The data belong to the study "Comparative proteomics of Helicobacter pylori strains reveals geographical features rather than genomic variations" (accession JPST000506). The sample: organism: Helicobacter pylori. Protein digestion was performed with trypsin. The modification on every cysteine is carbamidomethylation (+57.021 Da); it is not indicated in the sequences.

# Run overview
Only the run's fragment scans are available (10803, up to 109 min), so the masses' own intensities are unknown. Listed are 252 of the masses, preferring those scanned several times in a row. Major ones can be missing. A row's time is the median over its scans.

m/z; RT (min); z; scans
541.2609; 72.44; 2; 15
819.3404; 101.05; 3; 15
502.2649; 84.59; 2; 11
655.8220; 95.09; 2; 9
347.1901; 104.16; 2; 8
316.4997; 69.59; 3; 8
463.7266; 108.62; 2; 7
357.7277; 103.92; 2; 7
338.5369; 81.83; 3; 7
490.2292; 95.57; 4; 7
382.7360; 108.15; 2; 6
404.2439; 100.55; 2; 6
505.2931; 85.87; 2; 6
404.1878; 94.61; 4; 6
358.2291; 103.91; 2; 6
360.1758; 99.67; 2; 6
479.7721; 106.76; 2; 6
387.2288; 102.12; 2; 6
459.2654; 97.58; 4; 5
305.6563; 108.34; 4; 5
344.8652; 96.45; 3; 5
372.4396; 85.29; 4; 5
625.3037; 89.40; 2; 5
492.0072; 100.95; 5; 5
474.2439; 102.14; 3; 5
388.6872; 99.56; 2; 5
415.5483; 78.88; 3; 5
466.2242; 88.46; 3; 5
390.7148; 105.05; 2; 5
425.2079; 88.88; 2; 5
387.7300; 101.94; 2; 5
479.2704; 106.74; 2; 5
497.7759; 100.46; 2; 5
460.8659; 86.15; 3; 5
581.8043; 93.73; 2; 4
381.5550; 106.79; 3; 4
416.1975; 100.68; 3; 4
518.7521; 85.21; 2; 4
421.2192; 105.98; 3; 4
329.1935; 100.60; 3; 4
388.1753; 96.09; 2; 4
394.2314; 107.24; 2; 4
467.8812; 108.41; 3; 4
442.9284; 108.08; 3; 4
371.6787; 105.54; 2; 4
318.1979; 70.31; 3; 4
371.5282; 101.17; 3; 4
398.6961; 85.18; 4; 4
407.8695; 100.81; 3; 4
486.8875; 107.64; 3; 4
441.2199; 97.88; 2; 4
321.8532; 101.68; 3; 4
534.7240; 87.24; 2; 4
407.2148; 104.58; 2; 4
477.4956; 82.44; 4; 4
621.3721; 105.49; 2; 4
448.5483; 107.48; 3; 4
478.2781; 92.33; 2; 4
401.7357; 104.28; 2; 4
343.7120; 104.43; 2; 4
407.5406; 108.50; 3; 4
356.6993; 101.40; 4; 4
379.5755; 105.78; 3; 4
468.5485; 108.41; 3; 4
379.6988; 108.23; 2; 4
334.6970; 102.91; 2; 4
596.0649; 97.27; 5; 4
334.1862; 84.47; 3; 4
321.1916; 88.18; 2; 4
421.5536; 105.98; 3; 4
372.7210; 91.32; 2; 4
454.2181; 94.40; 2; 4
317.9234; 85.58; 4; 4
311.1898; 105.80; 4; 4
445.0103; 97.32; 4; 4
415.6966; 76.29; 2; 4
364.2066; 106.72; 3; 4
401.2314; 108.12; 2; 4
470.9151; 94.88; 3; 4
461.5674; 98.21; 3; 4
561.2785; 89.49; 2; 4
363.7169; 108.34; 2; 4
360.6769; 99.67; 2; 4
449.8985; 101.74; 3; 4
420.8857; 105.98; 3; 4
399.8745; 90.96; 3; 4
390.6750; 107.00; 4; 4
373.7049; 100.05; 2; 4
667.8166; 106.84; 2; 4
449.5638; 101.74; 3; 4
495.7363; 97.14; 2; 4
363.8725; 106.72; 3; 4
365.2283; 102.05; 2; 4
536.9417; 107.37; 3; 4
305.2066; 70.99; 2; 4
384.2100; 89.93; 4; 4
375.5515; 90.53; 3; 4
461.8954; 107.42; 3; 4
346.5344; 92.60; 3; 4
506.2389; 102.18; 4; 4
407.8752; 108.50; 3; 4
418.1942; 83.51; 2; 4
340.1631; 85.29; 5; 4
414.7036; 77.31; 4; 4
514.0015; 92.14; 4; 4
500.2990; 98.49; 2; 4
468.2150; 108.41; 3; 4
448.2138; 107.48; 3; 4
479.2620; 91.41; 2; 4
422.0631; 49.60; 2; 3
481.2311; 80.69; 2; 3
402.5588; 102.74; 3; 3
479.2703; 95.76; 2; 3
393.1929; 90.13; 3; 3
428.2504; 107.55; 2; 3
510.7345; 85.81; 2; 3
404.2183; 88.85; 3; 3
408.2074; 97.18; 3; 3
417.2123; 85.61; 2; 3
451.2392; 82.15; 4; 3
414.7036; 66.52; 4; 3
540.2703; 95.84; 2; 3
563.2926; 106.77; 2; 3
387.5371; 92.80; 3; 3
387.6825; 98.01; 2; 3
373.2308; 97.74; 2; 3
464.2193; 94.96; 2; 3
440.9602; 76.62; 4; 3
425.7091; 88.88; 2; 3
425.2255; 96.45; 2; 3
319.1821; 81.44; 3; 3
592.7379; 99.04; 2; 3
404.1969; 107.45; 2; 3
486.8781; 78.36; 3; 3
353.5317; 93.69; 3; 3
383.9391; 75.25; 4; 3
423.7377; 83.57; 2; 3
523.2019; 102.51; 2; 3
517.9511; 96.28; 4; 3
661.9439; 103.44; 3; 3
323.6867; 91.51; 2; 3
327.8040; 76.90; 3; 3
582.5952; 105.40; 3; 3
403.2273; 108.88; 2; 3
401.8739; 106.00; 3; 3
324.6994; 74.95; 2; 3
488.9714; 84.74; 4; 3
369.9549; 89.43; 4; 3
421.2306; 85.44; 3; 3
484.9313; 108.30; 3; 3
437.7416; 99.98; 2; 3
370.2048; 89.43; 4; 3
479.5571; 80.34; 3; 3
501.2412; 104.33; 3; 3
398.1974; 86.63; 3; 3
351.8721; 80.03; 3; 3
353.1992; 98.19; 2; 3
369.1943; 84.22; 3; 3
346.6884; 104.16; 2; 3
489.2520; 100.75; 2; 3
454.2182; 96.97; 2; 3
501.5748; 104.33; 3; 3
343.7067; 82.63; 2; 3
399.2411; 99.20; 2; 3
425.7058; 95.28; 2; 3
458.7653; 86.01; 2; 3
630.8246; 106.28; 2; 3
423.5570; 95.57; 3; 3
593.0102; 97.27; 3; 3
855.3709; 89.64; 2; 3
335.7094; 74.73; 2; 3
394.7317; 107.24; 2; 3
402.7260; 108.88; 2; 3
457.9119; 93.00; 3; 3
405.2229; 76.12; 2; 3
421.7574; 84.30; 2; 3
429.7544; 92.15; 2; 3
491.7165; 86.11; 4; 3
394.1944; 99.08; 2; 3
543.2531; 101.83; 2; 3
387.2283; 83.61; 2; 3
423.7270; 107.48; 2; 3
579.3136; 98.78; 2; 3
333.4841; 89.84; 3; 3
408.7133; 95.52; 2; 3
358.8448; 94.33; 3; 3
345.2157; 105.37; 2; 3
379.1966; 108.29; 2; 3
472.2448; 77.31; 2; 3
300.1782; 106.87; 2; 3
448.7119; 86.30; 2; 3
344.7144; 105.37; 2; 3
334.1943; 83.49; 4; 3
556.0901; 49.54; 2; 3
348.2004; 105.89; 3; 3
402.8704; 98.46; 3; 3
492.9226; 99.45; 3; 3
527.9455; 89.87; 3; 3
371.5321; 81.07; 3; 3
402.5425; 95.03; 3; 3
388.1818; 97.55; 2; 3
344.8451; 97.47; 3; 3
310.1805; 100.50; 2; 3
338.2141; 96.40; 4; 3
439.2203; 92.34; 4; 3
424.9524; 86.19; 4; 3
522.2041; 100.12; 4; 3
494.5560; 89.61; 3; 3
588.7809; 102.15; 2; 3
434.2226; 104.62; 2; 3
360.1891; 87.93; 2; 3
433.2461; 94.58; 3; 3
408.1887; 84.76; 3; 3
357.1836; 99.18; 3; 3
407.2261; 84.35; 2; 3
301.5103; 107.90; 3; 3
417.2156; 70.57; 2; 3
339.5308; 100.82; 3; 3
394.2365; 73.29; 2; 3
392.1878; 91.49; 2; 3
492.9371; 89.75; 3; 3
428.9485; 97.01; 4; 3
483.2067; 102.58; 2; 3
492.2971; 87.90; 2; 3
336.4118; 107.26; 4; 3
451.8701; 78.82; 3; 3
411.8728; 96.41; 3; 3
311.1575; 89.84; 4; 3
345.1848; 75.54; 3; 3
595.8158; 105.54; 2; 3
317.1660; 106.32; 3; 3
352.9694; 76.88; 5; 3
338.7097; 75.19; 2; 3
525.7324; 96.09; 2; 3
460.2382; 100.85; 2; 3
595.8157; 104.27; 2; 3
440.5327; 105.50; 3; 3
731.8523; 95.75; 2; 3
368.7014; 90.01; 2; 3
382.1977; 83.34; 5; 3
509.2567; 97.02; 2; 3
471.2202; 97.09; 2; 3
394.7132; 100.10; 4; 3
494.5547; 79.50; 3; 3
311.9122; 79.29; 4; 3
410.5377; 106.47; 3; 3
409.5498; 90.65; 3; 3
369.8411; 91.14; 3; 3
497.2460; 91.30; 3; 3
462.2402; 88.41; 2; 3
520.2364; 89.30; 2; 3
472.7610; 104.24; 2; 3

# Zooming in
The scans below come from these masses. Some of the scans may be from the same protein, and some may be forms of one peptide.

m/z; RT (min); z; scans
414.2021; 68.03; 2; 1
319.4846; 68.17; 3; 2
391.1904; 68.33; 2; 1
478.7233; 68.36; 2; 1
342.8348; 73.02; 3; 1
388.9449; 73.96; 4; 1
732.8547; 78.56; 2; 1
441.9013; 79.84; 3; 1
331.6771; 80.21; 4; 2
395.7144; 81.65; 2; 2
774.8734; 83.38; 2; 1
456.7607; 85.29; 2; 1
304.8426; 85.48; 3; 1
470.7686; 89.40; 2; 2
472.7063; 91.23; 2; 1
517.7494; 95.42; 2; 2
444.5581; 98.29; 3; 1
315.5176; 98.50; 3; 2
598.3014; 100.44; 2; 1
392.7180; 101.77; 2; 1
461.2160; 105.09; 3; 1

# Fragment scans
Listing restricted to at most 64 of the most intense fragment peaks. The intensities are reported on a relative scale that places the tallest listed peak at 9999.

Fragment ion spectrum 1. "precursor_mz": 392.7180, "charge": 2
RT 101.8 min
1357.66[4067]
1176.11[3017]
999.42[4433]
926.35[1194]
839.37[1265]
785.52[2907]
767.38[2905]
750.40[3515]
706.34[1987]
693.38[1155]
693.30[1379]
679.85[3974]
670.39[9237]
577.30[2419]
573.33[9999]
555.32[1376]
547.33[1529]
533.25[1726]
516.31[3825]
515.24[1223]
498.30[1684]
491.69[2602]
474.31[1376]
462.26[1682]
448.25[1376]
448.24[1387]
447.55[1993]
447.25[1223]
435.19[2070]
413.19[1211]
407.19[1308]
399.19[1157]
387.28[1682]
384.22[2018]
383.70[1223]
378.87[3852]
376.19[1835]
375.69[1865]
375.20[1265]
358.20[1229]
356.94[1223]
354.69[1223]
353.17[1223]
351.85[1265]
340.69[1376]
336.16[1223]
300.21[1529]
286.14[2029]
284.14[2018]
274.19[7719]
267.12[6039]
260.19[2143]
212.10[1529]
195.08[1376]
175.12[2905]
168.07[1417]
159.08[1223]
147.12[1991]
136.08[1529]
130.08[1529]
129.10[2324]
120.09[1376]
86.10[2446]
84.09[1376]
Peaks accounted for: y1 = 175.12, y2 = 274.19, y4 = 516.31, y5 = 573.33, y6 = 670.39, b2 = 212.10, y4-H2O = 498.30, y5-H2O = 555.32, b2-NH3 = 195.08
Best candidate: NPGELVR [firm, 98%]
Source protein: tRNA-2-methylthio-N(6)-dimethylallyladenosine synthase (miaB, A0A2T6SN76)

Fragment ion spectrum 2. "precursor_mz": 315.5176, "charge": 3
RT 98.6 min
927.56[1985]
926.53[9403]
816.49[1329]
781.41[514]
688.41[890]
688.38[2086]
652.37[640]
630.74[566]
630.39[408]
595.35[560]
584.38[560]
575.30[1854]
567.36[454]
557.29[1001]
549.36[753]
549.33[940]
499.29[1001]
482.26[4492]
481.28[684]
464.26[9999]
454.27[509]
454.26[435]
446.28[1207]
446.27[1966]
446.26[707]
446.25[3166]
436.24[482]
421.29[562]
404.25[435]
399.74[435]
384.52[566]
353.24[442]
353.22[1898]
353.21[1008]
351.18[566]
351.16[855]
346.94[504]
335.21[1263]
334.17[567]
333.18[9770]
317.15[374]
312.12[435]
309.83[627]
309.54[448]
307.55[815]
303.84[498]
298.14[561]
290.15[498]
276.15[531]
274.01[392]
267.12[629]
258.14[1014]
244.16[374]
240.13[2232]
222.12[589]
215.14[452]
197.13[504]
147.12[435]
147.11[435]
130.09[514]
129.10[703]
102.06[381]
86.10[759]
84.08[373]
Peaks accounted for: y2 = 276.15, y3 = 333.18, y4 = 446.26, y5 = 575.30, y6 = 688.38, y7 = 816.49, b4 = 499.29, b6++ = 335.21, y1-H2O = 129.10, y2-H2O = 258.14, y5-H2O = 557.29, y7-H2O++ = 399.74, b2-NH3 = 240.13, b3-NH3 = 353.22, b4-H2O = 481.28, b4-NH3 = 482.26, b5-NH3 = 595.35, b6-NH3 = 652.37, b7-NH3 = 781.41, imm K-NH3 = 84.08, imm L/I = 86.10
Best candidate: QKLELGEK [firm, 99%]
Source protein: a variant or close relative of Malate:quinone oxidoreductase (mqo, O24913)

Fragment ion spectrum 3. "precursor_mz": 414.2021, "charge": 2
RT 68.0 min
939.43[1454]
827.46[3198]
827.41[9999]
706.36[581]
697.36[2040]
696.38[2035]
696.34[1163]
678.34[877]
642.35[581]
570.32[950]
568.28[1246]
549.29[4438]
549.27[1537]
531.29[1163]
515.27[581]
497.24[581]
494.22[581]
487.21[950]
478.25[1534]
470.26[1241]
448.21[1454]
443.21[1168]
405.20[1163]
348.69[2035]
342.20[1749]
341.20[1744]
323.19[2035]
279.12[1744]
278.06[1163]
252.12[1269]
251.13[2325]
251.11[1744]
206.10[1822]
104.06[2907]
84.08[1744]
Peaks accounted for: y3 = 341.20, y4 = 478.25, y5 = 549.29, b2 = 279.12, b4 = 487.21, a2 = 251.13, parent-H2O++ = 405.20
Best candidate: MFAHHGK [good, 85%]; alternatively anything else [speculative, 15%]
Source protein: Urease subunit beta (ureB, P69996)

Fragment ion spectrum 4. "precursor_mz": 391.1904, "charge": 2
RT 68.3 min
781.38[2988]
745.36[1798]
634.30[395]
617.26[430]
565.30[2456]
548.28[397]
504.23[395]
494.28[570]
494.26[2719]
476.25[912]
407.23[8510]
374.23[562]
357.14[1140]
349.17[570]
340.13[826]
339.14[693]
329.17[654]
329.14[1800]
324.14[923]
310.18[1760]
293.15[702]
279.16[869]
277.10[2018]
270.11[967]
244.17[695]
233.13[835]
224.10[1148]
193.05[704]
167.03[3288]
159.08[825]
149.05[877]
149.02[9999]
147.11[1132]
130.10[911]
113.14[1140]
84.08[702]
Peaks accounted for: y2 = 310.18, y3 = 407.23, y4 = 494.26, y5 = 565.30, y2-NH3 = 293.15, y4-H2O = 476.25, y5-NH3 = 548.28, b3-H2O = 270.11, b4-H2O = 357.14, b6-H2O = 617.26, parent = 781.38
Best candidate: ESASPYK [firm, 98%]
Source protein: D-3-phosphoglycerate dehydrogenase (F7218_05910, A0A1Q9G2Z5)

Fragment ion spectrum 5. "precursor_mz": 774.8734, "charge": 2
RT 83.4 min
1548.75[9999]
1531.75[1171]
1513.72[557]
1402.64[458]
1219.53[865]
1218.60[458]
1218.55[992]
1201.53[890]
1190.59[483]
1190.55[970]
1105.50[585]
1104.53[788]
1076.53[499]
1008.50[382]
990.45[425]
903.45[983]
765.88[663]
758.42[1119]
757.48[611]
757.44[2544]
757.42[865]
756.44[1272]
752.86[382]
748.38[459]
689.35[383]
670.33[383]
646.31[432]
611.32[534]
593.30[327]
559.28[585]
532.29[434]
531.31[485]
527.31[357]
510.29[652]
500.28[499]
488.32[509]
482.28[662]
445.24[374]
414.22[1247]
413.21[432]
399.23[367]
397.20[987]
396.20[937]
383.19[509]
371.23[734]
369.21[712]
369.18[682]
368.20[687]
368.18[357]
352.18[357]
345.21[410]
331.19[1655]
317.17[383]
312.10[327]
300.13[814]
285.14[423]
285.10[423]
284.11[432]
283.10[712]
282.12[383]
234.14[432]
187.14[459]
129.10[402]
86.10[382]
Peaks accounted for: y2 = 234.14, y3 = 331.19, y4 = 445.24, y5 = 559.28, y6 = 646.31, b4 = 500.28, b8 = 903.45, b9 = 990.45, b10 = 1104.53, b11 = 1218.55, b13 = 1402.64, b6-H2O = 670.33, b11-NH3 = 1201.53, a2 = 187.14, a11 = 1190.55, parent-H2O++ = 765.88, int(LRE) = 399.23, imm L/I = 86.10
Best candidate: TLREGMSQSNNPSK [firm, 99%]
Source protein: Urease subunit beta (ureB, P69996)

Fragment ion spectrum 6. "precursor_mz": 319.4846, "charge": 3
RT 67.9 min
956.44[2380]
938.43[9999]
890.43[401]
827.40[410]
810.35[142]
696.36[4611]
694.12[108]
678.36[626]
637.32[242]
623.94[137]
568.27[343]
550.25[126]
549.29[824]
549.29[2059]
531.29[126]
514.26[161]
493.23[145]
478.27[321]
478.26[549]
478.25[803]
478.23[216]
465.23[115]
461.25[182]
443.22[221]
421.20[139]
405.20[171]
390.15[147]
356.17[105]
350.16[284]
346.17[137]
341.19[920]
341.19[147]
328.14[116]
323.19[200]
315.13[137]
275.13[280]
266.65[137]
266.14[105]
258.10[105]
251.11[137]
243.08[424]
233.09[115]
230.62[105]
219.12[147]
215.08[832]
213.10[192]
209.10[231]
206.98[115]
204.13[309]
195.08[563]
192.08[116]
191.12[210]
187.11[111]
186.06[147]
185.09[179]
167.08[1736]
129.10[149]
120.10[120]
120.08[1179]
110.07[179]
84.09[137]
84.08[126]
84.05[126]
Relative to scan 3, this peptide measures about 129.04 Da heavier. Shared peaks include scan 3's y3, y4 and y5.
Peaks accounted for: y2 = 204.13, y3 = 341.19, y4 = 478.25, y5 = 549.29, y6 = 696.36, y7 = 827.40, y1-H2O = 129.10, y2-NH3 = 187.11, b2-H2O = 243.08, b3-H2O = 390.15, parent = 956.44, int(MFA) = 350.16, imm F = 120.08
Best candidate: EMFAHHGK [firm, 99%]
Source protein: Urease subunit beta (ureB, P69996)

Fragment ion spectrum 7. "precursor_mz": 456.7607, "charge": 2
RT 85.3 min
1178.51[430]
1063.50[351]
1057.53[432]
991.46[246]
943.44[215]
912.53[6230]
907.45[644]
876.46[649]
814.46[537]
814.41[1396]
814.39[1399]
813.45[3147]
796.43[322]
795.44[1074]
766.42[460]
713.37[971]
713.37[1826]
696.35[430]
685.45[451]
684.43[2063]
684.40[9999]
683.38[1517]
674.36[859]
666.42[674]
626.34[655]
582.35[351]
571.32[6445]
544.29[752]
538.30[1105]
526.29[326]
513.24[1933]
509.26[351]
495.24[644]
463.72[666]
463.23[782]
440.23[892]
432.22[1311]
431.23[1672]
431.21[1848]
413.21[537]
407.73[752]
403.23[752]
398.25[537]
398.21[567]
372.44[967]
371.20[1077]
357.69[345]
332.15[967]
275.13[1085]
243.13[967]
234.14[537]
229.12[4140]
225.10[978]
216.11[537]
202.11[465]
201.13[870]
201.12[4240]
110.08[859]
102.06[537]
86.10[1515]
Peaks accounted for: y2 = 234.14, y3 = 371.20, y5 = 571.32, y6 = 684.40, y7 = 813.45, b2 = 229.12, b7 = 766.42, y4-H2O = 440.23, y7-H2O = 795.44, y7-NH3 = 796.43, a2 = 201.12, int(SH) = 225.10, int(EI) = 243.13
Best candidate: VEIISHSK [firm, 98%]
Source protein: tRNA-2-methylthio-N(6)-dimethylallyladenosine synthase (miaB, A0A2T6SN76)

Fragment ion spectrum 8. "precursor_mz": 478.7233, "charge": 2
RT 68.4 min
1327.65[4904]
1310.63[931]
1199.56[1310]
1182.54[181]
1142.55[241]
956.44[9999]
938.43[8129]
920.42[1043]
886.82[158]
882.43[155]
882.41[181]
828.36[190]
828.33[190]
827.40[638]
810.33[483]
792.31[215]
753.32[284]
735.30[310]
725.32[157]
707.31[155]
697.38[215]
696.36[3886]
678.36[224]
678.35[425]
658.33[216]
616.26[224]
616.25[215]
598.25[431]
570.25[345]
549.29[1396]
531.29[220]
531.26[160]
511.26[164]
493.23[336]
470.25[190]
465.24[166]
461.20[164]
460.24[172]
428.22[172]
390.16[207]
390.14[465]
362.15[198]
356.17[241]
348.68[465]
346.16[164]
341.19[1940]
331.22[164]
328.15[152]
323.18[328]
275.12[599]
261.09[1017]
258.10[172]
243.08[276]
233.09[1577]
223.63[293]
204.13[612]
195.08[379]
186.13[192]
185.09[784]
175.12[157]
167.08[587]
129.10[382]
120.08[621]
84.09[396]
Same neutral mass as scan 6, at another charge and at about the same time. The peaks in common include scan 6's y2, y3, y5, y6 and y7.
Peaks accounted for: y2 = 204.13, y3 = 341.19, y5 = 549.29, y6 = 696.36, y6++ = 348.68, y7 = 827.40, b2 = 261.09, b5 = 616.25, b6 = 753.32, b7 = 810.33, y1-H2O = 129.10, y2-H2O = 186.13, y4-H2O = 460.24, b2-H2O = 243.08, b3-H2O = 390.14, b5-H2O = 598.25, b6-H2O = 735.30, b7-H2O = 792.31, a2 = 233.09, parent = 956.44, int(AHH) = 346.16, int(FAH) = 356.17, int(FAHH) = 493.23, imm F = 120.08
Best candidate: EMFAHHGK [firm, 99%]
Source protein: Urease subunit beta (ureB, P69996)

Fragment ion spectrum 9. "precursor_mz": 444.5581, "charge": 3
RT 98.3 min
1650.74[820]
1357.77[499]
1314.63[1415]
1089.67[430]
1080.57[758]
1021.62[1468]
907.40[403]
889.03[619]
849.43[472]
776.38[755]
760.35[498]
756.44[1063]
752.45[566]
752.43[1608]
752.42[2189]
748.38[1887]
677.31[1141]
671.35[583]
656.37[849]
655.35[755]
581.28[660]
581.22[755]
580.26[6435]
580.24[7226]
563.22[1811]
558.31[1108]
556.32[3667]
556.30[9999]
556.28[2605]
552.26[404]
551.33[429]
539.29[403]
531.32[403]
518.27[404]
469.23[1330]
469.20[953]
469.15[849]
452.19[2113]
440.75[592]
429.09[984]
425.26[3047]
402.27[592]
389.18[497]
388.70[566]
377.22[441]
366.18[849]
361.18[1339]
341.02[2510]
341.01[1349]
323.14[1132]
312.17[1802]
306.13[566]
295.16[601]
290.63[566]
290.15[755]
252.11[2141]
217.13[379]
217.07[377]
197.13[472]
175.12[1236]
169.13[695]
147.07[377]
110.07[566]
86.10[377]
Peaks accounted for: y1 = 175.12, y2 = 312.17, y3 = 425.26, y4 = 556.30, y6 = 752.42, y7++ = 440.75, y9 = 1080.57, b2 = 252.11, b3 = 323.14, b4 = 452.19, b5 = 580.24, b5++ = 290.63, b6 = 677.31, b7 = 776.38, b7++ = 388.70, b8 = 907.40, b5-NH3 = 563.22, imm H = 110.07
Best candidate: NHAEQPVMIHR [firm, 99%]
Source protein: Threonine--tRNA ligase (thrS, P56071)

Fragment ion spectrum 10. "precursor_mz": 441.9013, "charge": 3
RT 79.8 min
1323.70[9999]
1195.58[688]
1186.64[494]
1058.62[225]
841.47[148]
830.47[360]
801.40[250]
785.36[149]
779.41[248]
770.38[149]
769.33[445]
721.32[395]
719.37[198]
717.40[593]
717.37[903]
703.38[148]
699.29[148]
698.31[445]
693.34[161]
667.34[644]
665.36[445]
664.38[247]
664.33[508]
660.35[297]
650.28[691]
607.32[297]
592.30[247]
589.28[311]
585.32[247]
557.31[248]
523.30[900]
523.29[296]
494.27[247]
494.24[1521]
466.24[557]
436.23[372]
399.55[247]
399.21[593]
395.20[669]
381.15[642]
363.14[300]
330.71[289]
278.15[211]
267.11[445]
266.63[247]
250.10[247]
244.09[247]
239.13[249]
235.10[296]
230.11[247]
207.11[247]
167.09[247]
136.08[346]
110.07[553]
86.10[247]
Peaks accounted for: y4 = 523.30, y5 = 660.35, y6 = 717.37, y7 = 830.47, y10 = 1186.64, b2 = 267.11, b3 = 381.15, b4 = 494.24, b5 = 607.32, b6 = 664.33, b7 = 801.40, y10-NH3++ = 585.32, b3-H2O = 363.14, a4 = 466.24, parent-NH3+++ = 436.23, parent = 1323.70, imm L/I = 86.10, imm H = 110.07
Best candidate: HENIIGHGYRK [firm, 99%]
Source protein: Malate:quinone oxidoreductase (mqo, O24913)

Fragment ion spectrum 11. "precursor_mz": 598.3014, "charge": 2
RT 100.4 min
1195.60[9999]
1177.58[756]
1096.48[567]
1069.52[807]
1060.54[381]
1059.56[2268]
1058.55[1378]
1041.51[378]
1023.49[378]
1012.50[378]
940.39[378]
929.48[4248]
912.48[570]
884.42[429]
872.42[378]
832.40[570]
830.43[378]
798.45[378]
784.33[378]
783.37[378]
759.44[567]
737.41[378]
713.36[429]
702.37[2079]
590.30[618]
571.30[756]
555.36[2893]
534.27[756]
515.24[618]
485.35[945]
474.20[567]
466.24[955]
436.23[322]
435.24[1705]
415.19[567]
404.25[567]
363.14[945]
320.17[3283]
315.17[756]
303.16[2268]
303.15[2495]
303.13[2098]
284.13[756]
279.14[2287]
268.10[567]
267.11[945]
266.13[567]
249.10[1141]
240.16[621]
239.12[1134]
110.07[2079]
Relative to scan 10, the neutral mass is about 128.09 Da lighter. Shared peaks include that scan's b2. Moved by the same mass: scan 10's y7 to 702.37 (y6 here), y10 to 1058.55 (y9 here).
Peaks accounted for: y6 = 702.37, y8 = 929.48, y9 = 1058.55, b2 = 267.11, y4-NH3 = 515.24, y8-NH3 = 912.48, y9-NH3 = 1041.51, b2-H2O = 249.10, b3-H2O = 363.14, b5-NH3 = 590.30, a2 = 239.12, parent = 1195.60, imm H = 110.07
Best candidate: HENIIGHGYR [good, 90%]
Source protein: Malate:quinone oxidoreductase (mqo, O24913)

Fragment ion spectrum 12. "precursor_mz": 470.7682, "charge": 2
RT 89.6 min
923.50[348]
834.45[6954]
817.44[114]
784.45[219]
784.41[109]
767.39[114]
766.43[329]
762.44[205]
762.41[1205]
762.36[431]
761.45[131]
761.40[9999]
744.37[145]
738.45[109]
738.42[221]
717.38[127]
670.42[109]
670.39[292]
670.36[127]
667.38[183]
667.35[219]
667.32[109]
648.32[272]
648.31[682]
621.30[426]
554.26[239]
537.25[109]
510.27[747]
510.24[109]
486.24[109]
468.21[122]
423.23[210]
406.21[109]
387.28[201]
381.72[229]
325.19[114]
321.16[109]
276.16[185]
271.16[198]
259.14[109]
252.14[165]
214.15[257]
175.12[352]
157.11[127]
Peaks accounted for: y1 = 175.12, y3 = 387.28, y6 = 670.39, y7 = 784.45, b2 = 271.16, b5 = 554.26, b6 = 667.35, b7 = 766.43, y1-H2O = 157.11, y7-NH3 = 767.39, b5-NH3 = 537.25
Best candidate: RNPGELVR [good, 90%]
Source protein: tRNA-2-methylthio-N(6)-dimethylallyladenosine synthase (miaB, A0A2T6SN76)

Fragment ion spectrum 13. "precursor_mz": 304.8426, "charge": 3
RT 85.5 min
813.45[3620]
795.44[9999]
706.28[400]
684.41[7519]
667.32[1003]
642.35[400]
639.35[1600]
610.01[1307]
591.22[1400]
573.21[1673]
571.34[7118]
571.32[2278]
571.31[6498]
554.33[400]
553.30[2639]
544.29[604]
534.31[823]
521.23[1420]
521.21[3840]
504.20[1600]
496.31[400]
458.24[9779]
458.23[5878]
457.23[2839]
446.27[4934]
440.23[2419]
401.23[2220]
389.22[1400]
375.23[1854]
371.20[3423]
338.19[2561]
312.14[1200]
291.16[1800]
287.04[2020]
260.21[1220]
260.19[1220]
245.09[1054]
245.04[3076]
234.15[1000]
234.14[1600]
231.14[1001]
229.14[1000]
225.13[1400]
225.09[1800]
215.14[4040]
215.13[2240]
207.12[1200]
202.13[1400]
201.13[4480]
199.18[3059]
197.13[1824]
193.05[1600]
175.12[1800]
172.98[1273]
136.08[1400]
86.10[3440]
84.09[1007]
Same neutral mass as scan 7, in a different charge state and at about the same time. Shared peaks include that scan's y3, y5, y6 and y7.
Peaks accounted for: y3 = 371.20, y4 = 458.24, y5 = 571.32, y6 = 684.41, y7 = 813.45, y4-H2O = 440.23, y5-H2O = 553.30, y7-H2O = 795.44
Best candidate: VEIISHSK [good, 95%]
Source protein: tRNA-2-methylthio-N(6)-dimethylallyladenosine synthase (miaB, A0A2T6SN76)

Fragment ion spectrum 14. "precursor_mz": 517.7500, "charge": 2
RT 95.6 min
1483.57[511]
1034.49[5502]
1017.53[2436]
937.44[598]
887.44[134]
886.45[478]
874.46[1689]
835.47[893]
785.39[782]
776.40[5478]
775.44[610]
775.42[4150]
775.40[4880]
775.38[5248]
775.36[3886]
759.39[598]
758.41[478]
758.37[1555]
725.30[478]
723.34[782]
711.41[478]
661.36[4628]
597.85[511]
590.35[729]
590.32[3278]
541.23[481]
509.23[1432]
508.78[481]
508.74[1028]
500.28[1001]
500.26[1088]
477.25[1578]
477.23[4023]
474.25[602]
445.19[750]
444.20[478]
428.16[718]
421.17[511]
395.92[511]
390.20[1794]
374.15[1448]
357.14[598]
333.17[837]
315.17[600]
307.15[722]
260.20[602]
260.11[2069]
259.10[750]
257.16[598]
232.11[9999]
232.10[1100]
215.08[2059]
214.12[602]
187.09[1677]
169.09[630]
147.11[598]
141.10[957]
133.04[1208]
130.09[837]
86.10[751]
Peaks accounted for: y1 = 147.11, y4 = 390.20, y5 = 477.23, y6 = 590.32, y7 = 661.36, y8 = 775.40, y9 = 874.46, b2 = 260.11, b3 = 374.15, b4 = 445.19, y3-H2O = 315.17, y8-NH3 = 758.37, b4-NH3 = 428.16, a1 = 133.04, a2 = 232.11, parent-H2O++ = 508.74, parent-NH3++ = 509.23, parent = 1034.49, int(VN) = 214.12
Best candidate: CVNALSGGEK [firm, 99%]
Source protein: Probable ATP-binding protein YbiT (B0X41_02660, A0AB36KGP9)

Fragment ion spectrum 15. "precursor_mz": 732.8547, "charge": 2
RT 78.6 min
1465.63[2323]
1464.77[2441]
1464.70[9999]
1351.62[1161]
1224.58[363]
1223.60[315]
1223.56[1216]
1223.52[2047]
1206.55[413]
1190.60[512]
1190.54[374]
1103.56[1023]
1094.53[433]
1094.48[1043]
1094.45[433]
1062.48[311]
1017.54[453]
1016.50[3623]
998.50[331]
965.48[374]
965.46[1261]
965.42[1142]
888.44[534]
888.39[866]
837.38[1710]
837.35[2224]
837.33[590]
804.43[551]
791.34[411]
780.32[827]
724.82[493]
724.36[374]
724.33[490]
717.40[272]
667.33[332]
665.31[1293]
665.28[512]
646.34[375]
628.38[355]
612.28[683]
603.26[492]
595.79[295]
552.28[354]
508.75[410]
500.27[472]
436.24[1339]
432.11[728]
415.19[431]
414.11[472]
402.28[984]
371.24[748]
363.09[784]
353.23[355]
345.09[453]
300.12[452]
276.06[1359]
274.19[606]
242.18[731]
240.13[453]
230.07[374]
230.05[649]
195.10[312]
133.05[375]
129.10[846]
Peaks accounted for: y3 = 436.24, y5 = 665.31, y6 = 780.32, y7 = 837.35, y8 = 965.46, y9 = 1094.48, y10 = 1223.52, y10++ = 612.28, y11 = 1351.62, b2 = 242.18, b3 = 371.24, b4 = 500.27, b5 = 628.38, y10-H2O++ = 603.26, b3-H2O = 353.23, parent-NH3++ = 724.33
Best candidate: LKEEKGDNDNFR [firm, 99%]
Source protein: Urease subunit beta (ureB, P69996)

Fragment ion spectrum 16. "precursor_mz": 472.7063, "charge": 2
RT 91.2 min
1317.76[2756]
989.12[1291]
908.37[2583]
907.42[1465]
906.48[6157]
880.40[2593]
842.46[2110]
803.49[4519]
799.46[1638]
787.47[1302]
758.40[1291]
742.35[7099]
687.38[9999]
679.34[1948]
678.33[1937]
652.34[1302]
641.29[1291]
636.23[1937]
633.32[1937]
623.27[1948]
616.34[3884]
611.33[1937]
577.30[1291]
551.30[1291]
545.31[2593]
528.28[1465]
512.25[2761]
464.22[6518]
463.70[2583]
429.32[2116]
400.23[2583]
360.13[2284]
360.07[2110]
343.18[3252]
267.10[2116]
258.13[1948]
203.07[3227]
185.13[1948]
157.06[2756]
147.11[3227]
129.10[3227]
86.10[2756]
Peaks accounted for: y1 = 147.11, y4 = 512.25, y5 = 641.29, y6 = 742.35, b2 = 203.07, y5-CH4SO = 577.30, y5-H2O = 623.27, parent-H2O++ = 463.70
Best candidate: SDTEM[Oxidation]FAK [good, 95%]
Source protein: Glutamate-1-semialdehyde 2,1-aminomutase (hemL, Q9ZMD0)

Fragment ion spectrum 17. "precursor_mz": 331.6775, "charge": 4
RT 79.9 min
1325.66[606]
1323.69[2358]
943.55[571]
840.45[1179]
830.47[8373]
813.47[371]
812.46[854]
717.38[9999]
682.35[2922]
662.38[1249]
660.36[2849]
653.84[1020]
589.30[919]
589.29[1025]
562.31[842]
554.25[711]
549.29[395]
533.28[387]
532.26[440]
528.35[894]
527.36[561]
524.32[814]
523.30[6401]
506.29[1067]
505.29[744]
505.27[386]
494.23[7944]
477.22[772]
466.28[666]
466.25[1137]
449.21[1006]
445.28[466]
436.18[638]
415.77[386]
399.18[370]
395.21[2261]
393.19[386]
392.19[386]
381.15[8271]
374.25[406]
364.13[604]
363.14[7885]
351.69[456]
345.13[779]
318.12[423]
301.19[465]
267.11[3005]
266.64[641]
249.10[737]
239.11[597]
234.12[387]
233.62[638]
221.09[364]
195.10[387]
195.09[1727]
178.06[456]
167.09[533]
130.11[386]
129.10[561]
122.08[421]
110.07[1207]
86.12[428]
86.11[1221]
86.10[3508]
Same neutral mass as scan 10, in a different charge state and at about the same time. Shared peaks include scan 10's b2, b3, b4, y4, y5, y6 and y7.
Peaks accounted for: y3 = 466.28, y4 = 523.30, y5 = 660.36, y6 = 717.38, y7 = 830.47, y8 = 943.55, b2 = 267.11, b3 = 381.15, b4 = 494.23, b10++ = 589.30, y1-H2O = 129.10, y4-H2O = 505.29, b2-H2O = 249.10, b3-H2O = 363.14, b3-NH3 = 364.13, b4-NH3 = 477.22, b7-H2O++ = 392.19, a2 = 239.11, int(GY) = 221.09, imm L/I = 86.10, imm H = 110.07
Best candidate: HENIIGHGYRK [firm, 99%]
Source protein: Malate:quinone oxidoreductase (mqo, O24913)

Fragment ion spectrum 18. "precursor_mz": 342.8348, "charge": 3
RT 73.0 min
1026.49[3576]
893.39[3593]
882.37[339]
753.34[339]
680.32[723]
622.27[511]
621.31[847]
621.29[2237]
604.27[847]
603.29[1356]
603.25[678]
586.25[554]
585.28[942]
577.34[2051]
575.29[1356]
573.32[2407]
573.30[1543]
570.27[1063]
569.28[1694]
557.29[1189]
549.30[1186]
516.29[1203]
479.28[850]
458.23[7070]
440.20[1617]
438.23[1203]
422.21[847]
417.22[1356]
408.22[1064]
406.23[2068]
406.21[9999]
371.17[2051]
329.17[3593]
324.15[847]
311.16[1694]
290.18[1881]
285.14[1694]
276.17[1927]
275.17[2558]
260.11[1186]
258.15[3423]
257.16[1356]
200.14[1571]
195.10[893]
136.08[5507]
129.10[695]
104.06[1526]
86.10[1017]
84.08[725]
Peaks accounted for: y2 = 275.17, y3 = 406.21, y4 = 569.28, y4++ = 285.14, b2 = 200.14, b4 = 458.23, b5 = 621.29, y2-NH3 = 258.15, y5-H2O = 680.32, b5-H2O = 603.29, b5-NH3 = 604.27, parent = 1026.49, int(MQ) = 260.11, imm Y = 136.08
Best candidate: KAEEYMQK [good, 90%]
Source protein: beta-lactamase (B0X41_06565, A0AB36KBJ5)

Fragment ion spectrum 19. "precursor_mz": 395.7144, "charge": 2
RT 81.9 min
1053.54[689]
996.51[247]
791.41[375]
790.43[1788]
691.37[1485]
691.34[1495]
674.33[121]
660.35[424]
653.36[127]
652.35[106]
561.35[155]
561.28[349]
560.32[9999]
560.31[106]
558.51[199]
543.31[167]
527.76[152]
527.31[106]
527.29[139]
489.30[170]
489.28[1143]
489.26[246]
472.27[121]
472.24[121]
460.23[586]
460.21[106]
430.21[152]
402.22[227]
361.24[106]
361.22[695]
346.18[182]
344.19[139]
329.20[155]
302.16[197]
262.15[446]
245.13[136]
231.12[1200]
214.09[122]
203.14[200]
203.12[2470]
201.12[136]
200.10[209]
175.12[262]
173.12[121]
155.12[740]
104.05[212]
Peaks accounted for: y2 = 262.15, y3 = 361.22, y4 = 489.28, y5 = 560.32, y6 = 691.34, y6++ = 346.18, b2 = 231.12, b3 = 302.16, b4 = 430.21, y2-NH3 = 245.13, y3-NH3 = 344.19, y6-NH3 = 674.33, a2 = 203.12, a4 = 402.22, parent = 790.43, int(AQ) = 200.10, imm M = 104.05
Best candidate: VMAQVSR [firm, 98%]
Source protein: Neuraminyllactose-binding hemagglutinin (F7218_05985, A0A7K1P149)

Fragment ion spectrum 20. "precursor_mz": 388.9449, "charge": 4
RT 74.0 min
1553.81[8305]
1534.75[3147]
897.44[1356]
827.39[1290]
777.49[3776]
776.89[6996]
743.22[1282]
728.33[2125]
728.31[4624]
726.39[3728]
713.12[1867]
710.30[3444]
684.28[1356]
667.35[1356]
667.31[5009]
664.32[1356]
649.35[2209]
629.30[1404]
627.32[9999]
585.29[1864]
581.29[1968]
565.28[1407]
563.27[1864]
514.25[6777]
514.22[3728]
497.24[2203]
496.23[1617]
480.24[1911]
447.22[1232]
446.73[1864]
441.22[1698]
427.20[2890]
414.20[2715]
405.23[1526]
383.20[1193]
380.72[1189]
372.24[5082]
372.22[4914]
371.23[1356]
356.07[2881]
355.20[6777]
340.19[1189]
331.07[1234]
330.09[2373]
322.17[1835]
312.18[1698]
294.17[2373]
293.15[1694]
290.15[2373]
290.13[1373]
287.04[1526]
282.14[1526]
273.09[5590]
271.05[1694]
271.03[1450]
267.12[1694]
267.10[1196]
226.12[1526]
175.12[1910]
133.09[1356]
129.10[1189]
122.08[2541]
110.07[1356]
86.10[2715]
Peaks accounted for: y1 = 175.12, y2 = 290.15, y3 = 427.20, y4 = 514.25, y5 = 627.32, y6 = 726.39, b2 = 294.17, b4 = 480.24, b5 = 581.29, b6 = 728.31, b7 = 827.39, b7++ = 414.20, y4-H2O = 496.23, b5-H2O = 563.27, b5-H2O++ = 282.14, b6-CH4SO = 664.32, b6-H2O = 710.30, parent++ = 776.89, imm H = 110.07
Best candidate: RHEGTM[Oxidation]VVISHDR [firm, 99%]
Source protein: Probable ATP-binding protein YbiT (B0X41_02660, A0AB36KGP9)

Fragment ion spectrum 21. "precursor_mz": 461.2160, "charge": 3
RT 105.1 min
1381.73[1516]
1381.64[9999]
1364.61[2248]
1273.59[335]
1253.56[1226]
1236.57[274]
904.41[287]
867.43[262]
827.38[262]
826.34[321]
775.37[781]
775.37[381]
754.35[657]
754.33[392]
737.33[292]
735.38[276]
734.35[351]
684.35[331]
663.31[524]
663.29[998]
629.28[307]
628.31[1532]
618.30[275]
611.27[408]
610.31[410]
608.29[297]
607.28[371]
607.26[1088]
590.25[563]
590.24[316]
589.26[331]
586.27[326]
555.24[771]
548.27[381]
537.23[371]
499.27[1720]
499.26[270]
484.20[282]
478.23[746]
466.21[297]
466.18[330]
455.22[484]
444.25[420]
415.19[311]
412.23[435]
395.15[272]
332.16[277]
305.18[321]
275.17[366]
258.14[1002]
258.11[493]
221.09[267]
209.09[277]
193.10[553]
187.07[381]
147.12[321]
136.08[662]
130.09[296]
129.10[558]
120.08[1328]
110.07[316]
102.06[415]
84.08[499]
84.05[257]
Peaks accounted for: y2 = 275.17, y3 = 412.23, y4 = 499.27, y5 = 628.31, y6 = 775.37, y7 = 904.41, y10 = 1253.56, b4 = 478.23, b5 = 607.26, b6 = 754.35, y1-H2O = 129.10, y2-NH3 = 258.14, y5-NH3 = 611.27, y9-NH3++ = 590.25, b3-NH3 = 332.16, b5-H2O = 589.26, b5-NH3 = 590.24, parent-H2O+++ = 455.22, parent = 1381.64, imm K-NH3 = 84.08, imm E = 102.06, imm H = 110.07, imm F = 120.08, imm Y = 136.08
Best candidate: KGYEEFESHQK [firm, 99%]
Source protein: 7-cyano-7-deazaguanine synthase (queC, A0A086RTZ9)

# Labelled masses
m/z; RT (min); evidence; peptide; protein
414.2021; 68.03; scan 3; MFAHHGK; ureB
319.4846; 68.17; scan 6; EMFAHHGK; ureB
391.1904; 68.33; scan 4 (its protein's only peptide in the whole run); ESASPYK; D-3-phosphoglycerate dehydrogenase (A0A1Q9G2Z5) (rests on one peptide)
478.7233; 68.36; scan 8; EMFAHHGK; ureB
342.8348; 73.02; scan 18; KAEEYMQK; beta-lactamase (A0AB36KBJ5)
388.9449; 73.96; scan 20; RHEGTM[Oxidation]VVISHDR; Probable ATP-binding protein YbiT (A0AB36KGP9)
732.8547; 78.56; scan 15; LKEEKGDNDNFR; ureB
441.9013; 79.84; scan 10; HENIIGHGYRK; mqo
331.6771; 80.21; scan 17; HENIIGHGYRK; mqo
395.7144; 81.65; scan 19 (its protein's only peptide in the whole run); VMAQVSR; Neuraminyllactose-binding hemagglutinin (A0A7K1P149) (rests on one peptide)
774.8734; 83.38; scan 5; TLREGMSQSNNPSK; ureB
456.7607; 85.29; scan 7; VEIISHSK; miaB
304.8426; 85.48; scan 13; VEIISHSK; miaB
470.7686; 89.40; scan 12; RNPGELVR; miaB
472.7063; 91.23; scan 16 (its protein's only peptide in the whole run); SDTEM[Oxidation]FAK; hemL (rests on one peptide)
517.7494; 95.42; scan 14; CVNALSGGEK; Probable ATP-binding protein YbiT (A0AB36KGP9)
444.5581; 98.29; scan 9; NHAEQPVMIHR; thrS
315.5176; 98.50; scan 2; QKLELGEK; a variant or close relative of mqo
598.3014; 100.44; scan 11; HENIIGHGYR; mqo
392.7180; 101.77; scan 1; NPGELVR; miaB
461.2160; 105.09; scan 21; KGYEEFESHQK; queC

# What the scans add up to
- Scans 1, 7, 12 and 13: 3 peptides of tRNA-2-methylthio-N(6)-dimethylallyladenosine synthase (miaB, A0A2T6SN76). These scans cover residues 412-427 of its 437 residues.
- Scans 2, 10, 11 and 17: 3 peptides of Malate:quinone oxidoreductase (mqo, O24913) or of its close relatives.
- Scans 3, 5, 6, 8 and 15: 4 peptides of Urease subunit beta (ureB, P69996). These scans cover residues 50-63, 390-401 and 477-484 of its 569 residues.
- Scans 14 and 20: 2 peptides of Probable ATP-binding protein YbiT (B0X41_02660, A0AB36KGP9). These scans cover residues 202-214 and 436-445 of its 533 residues.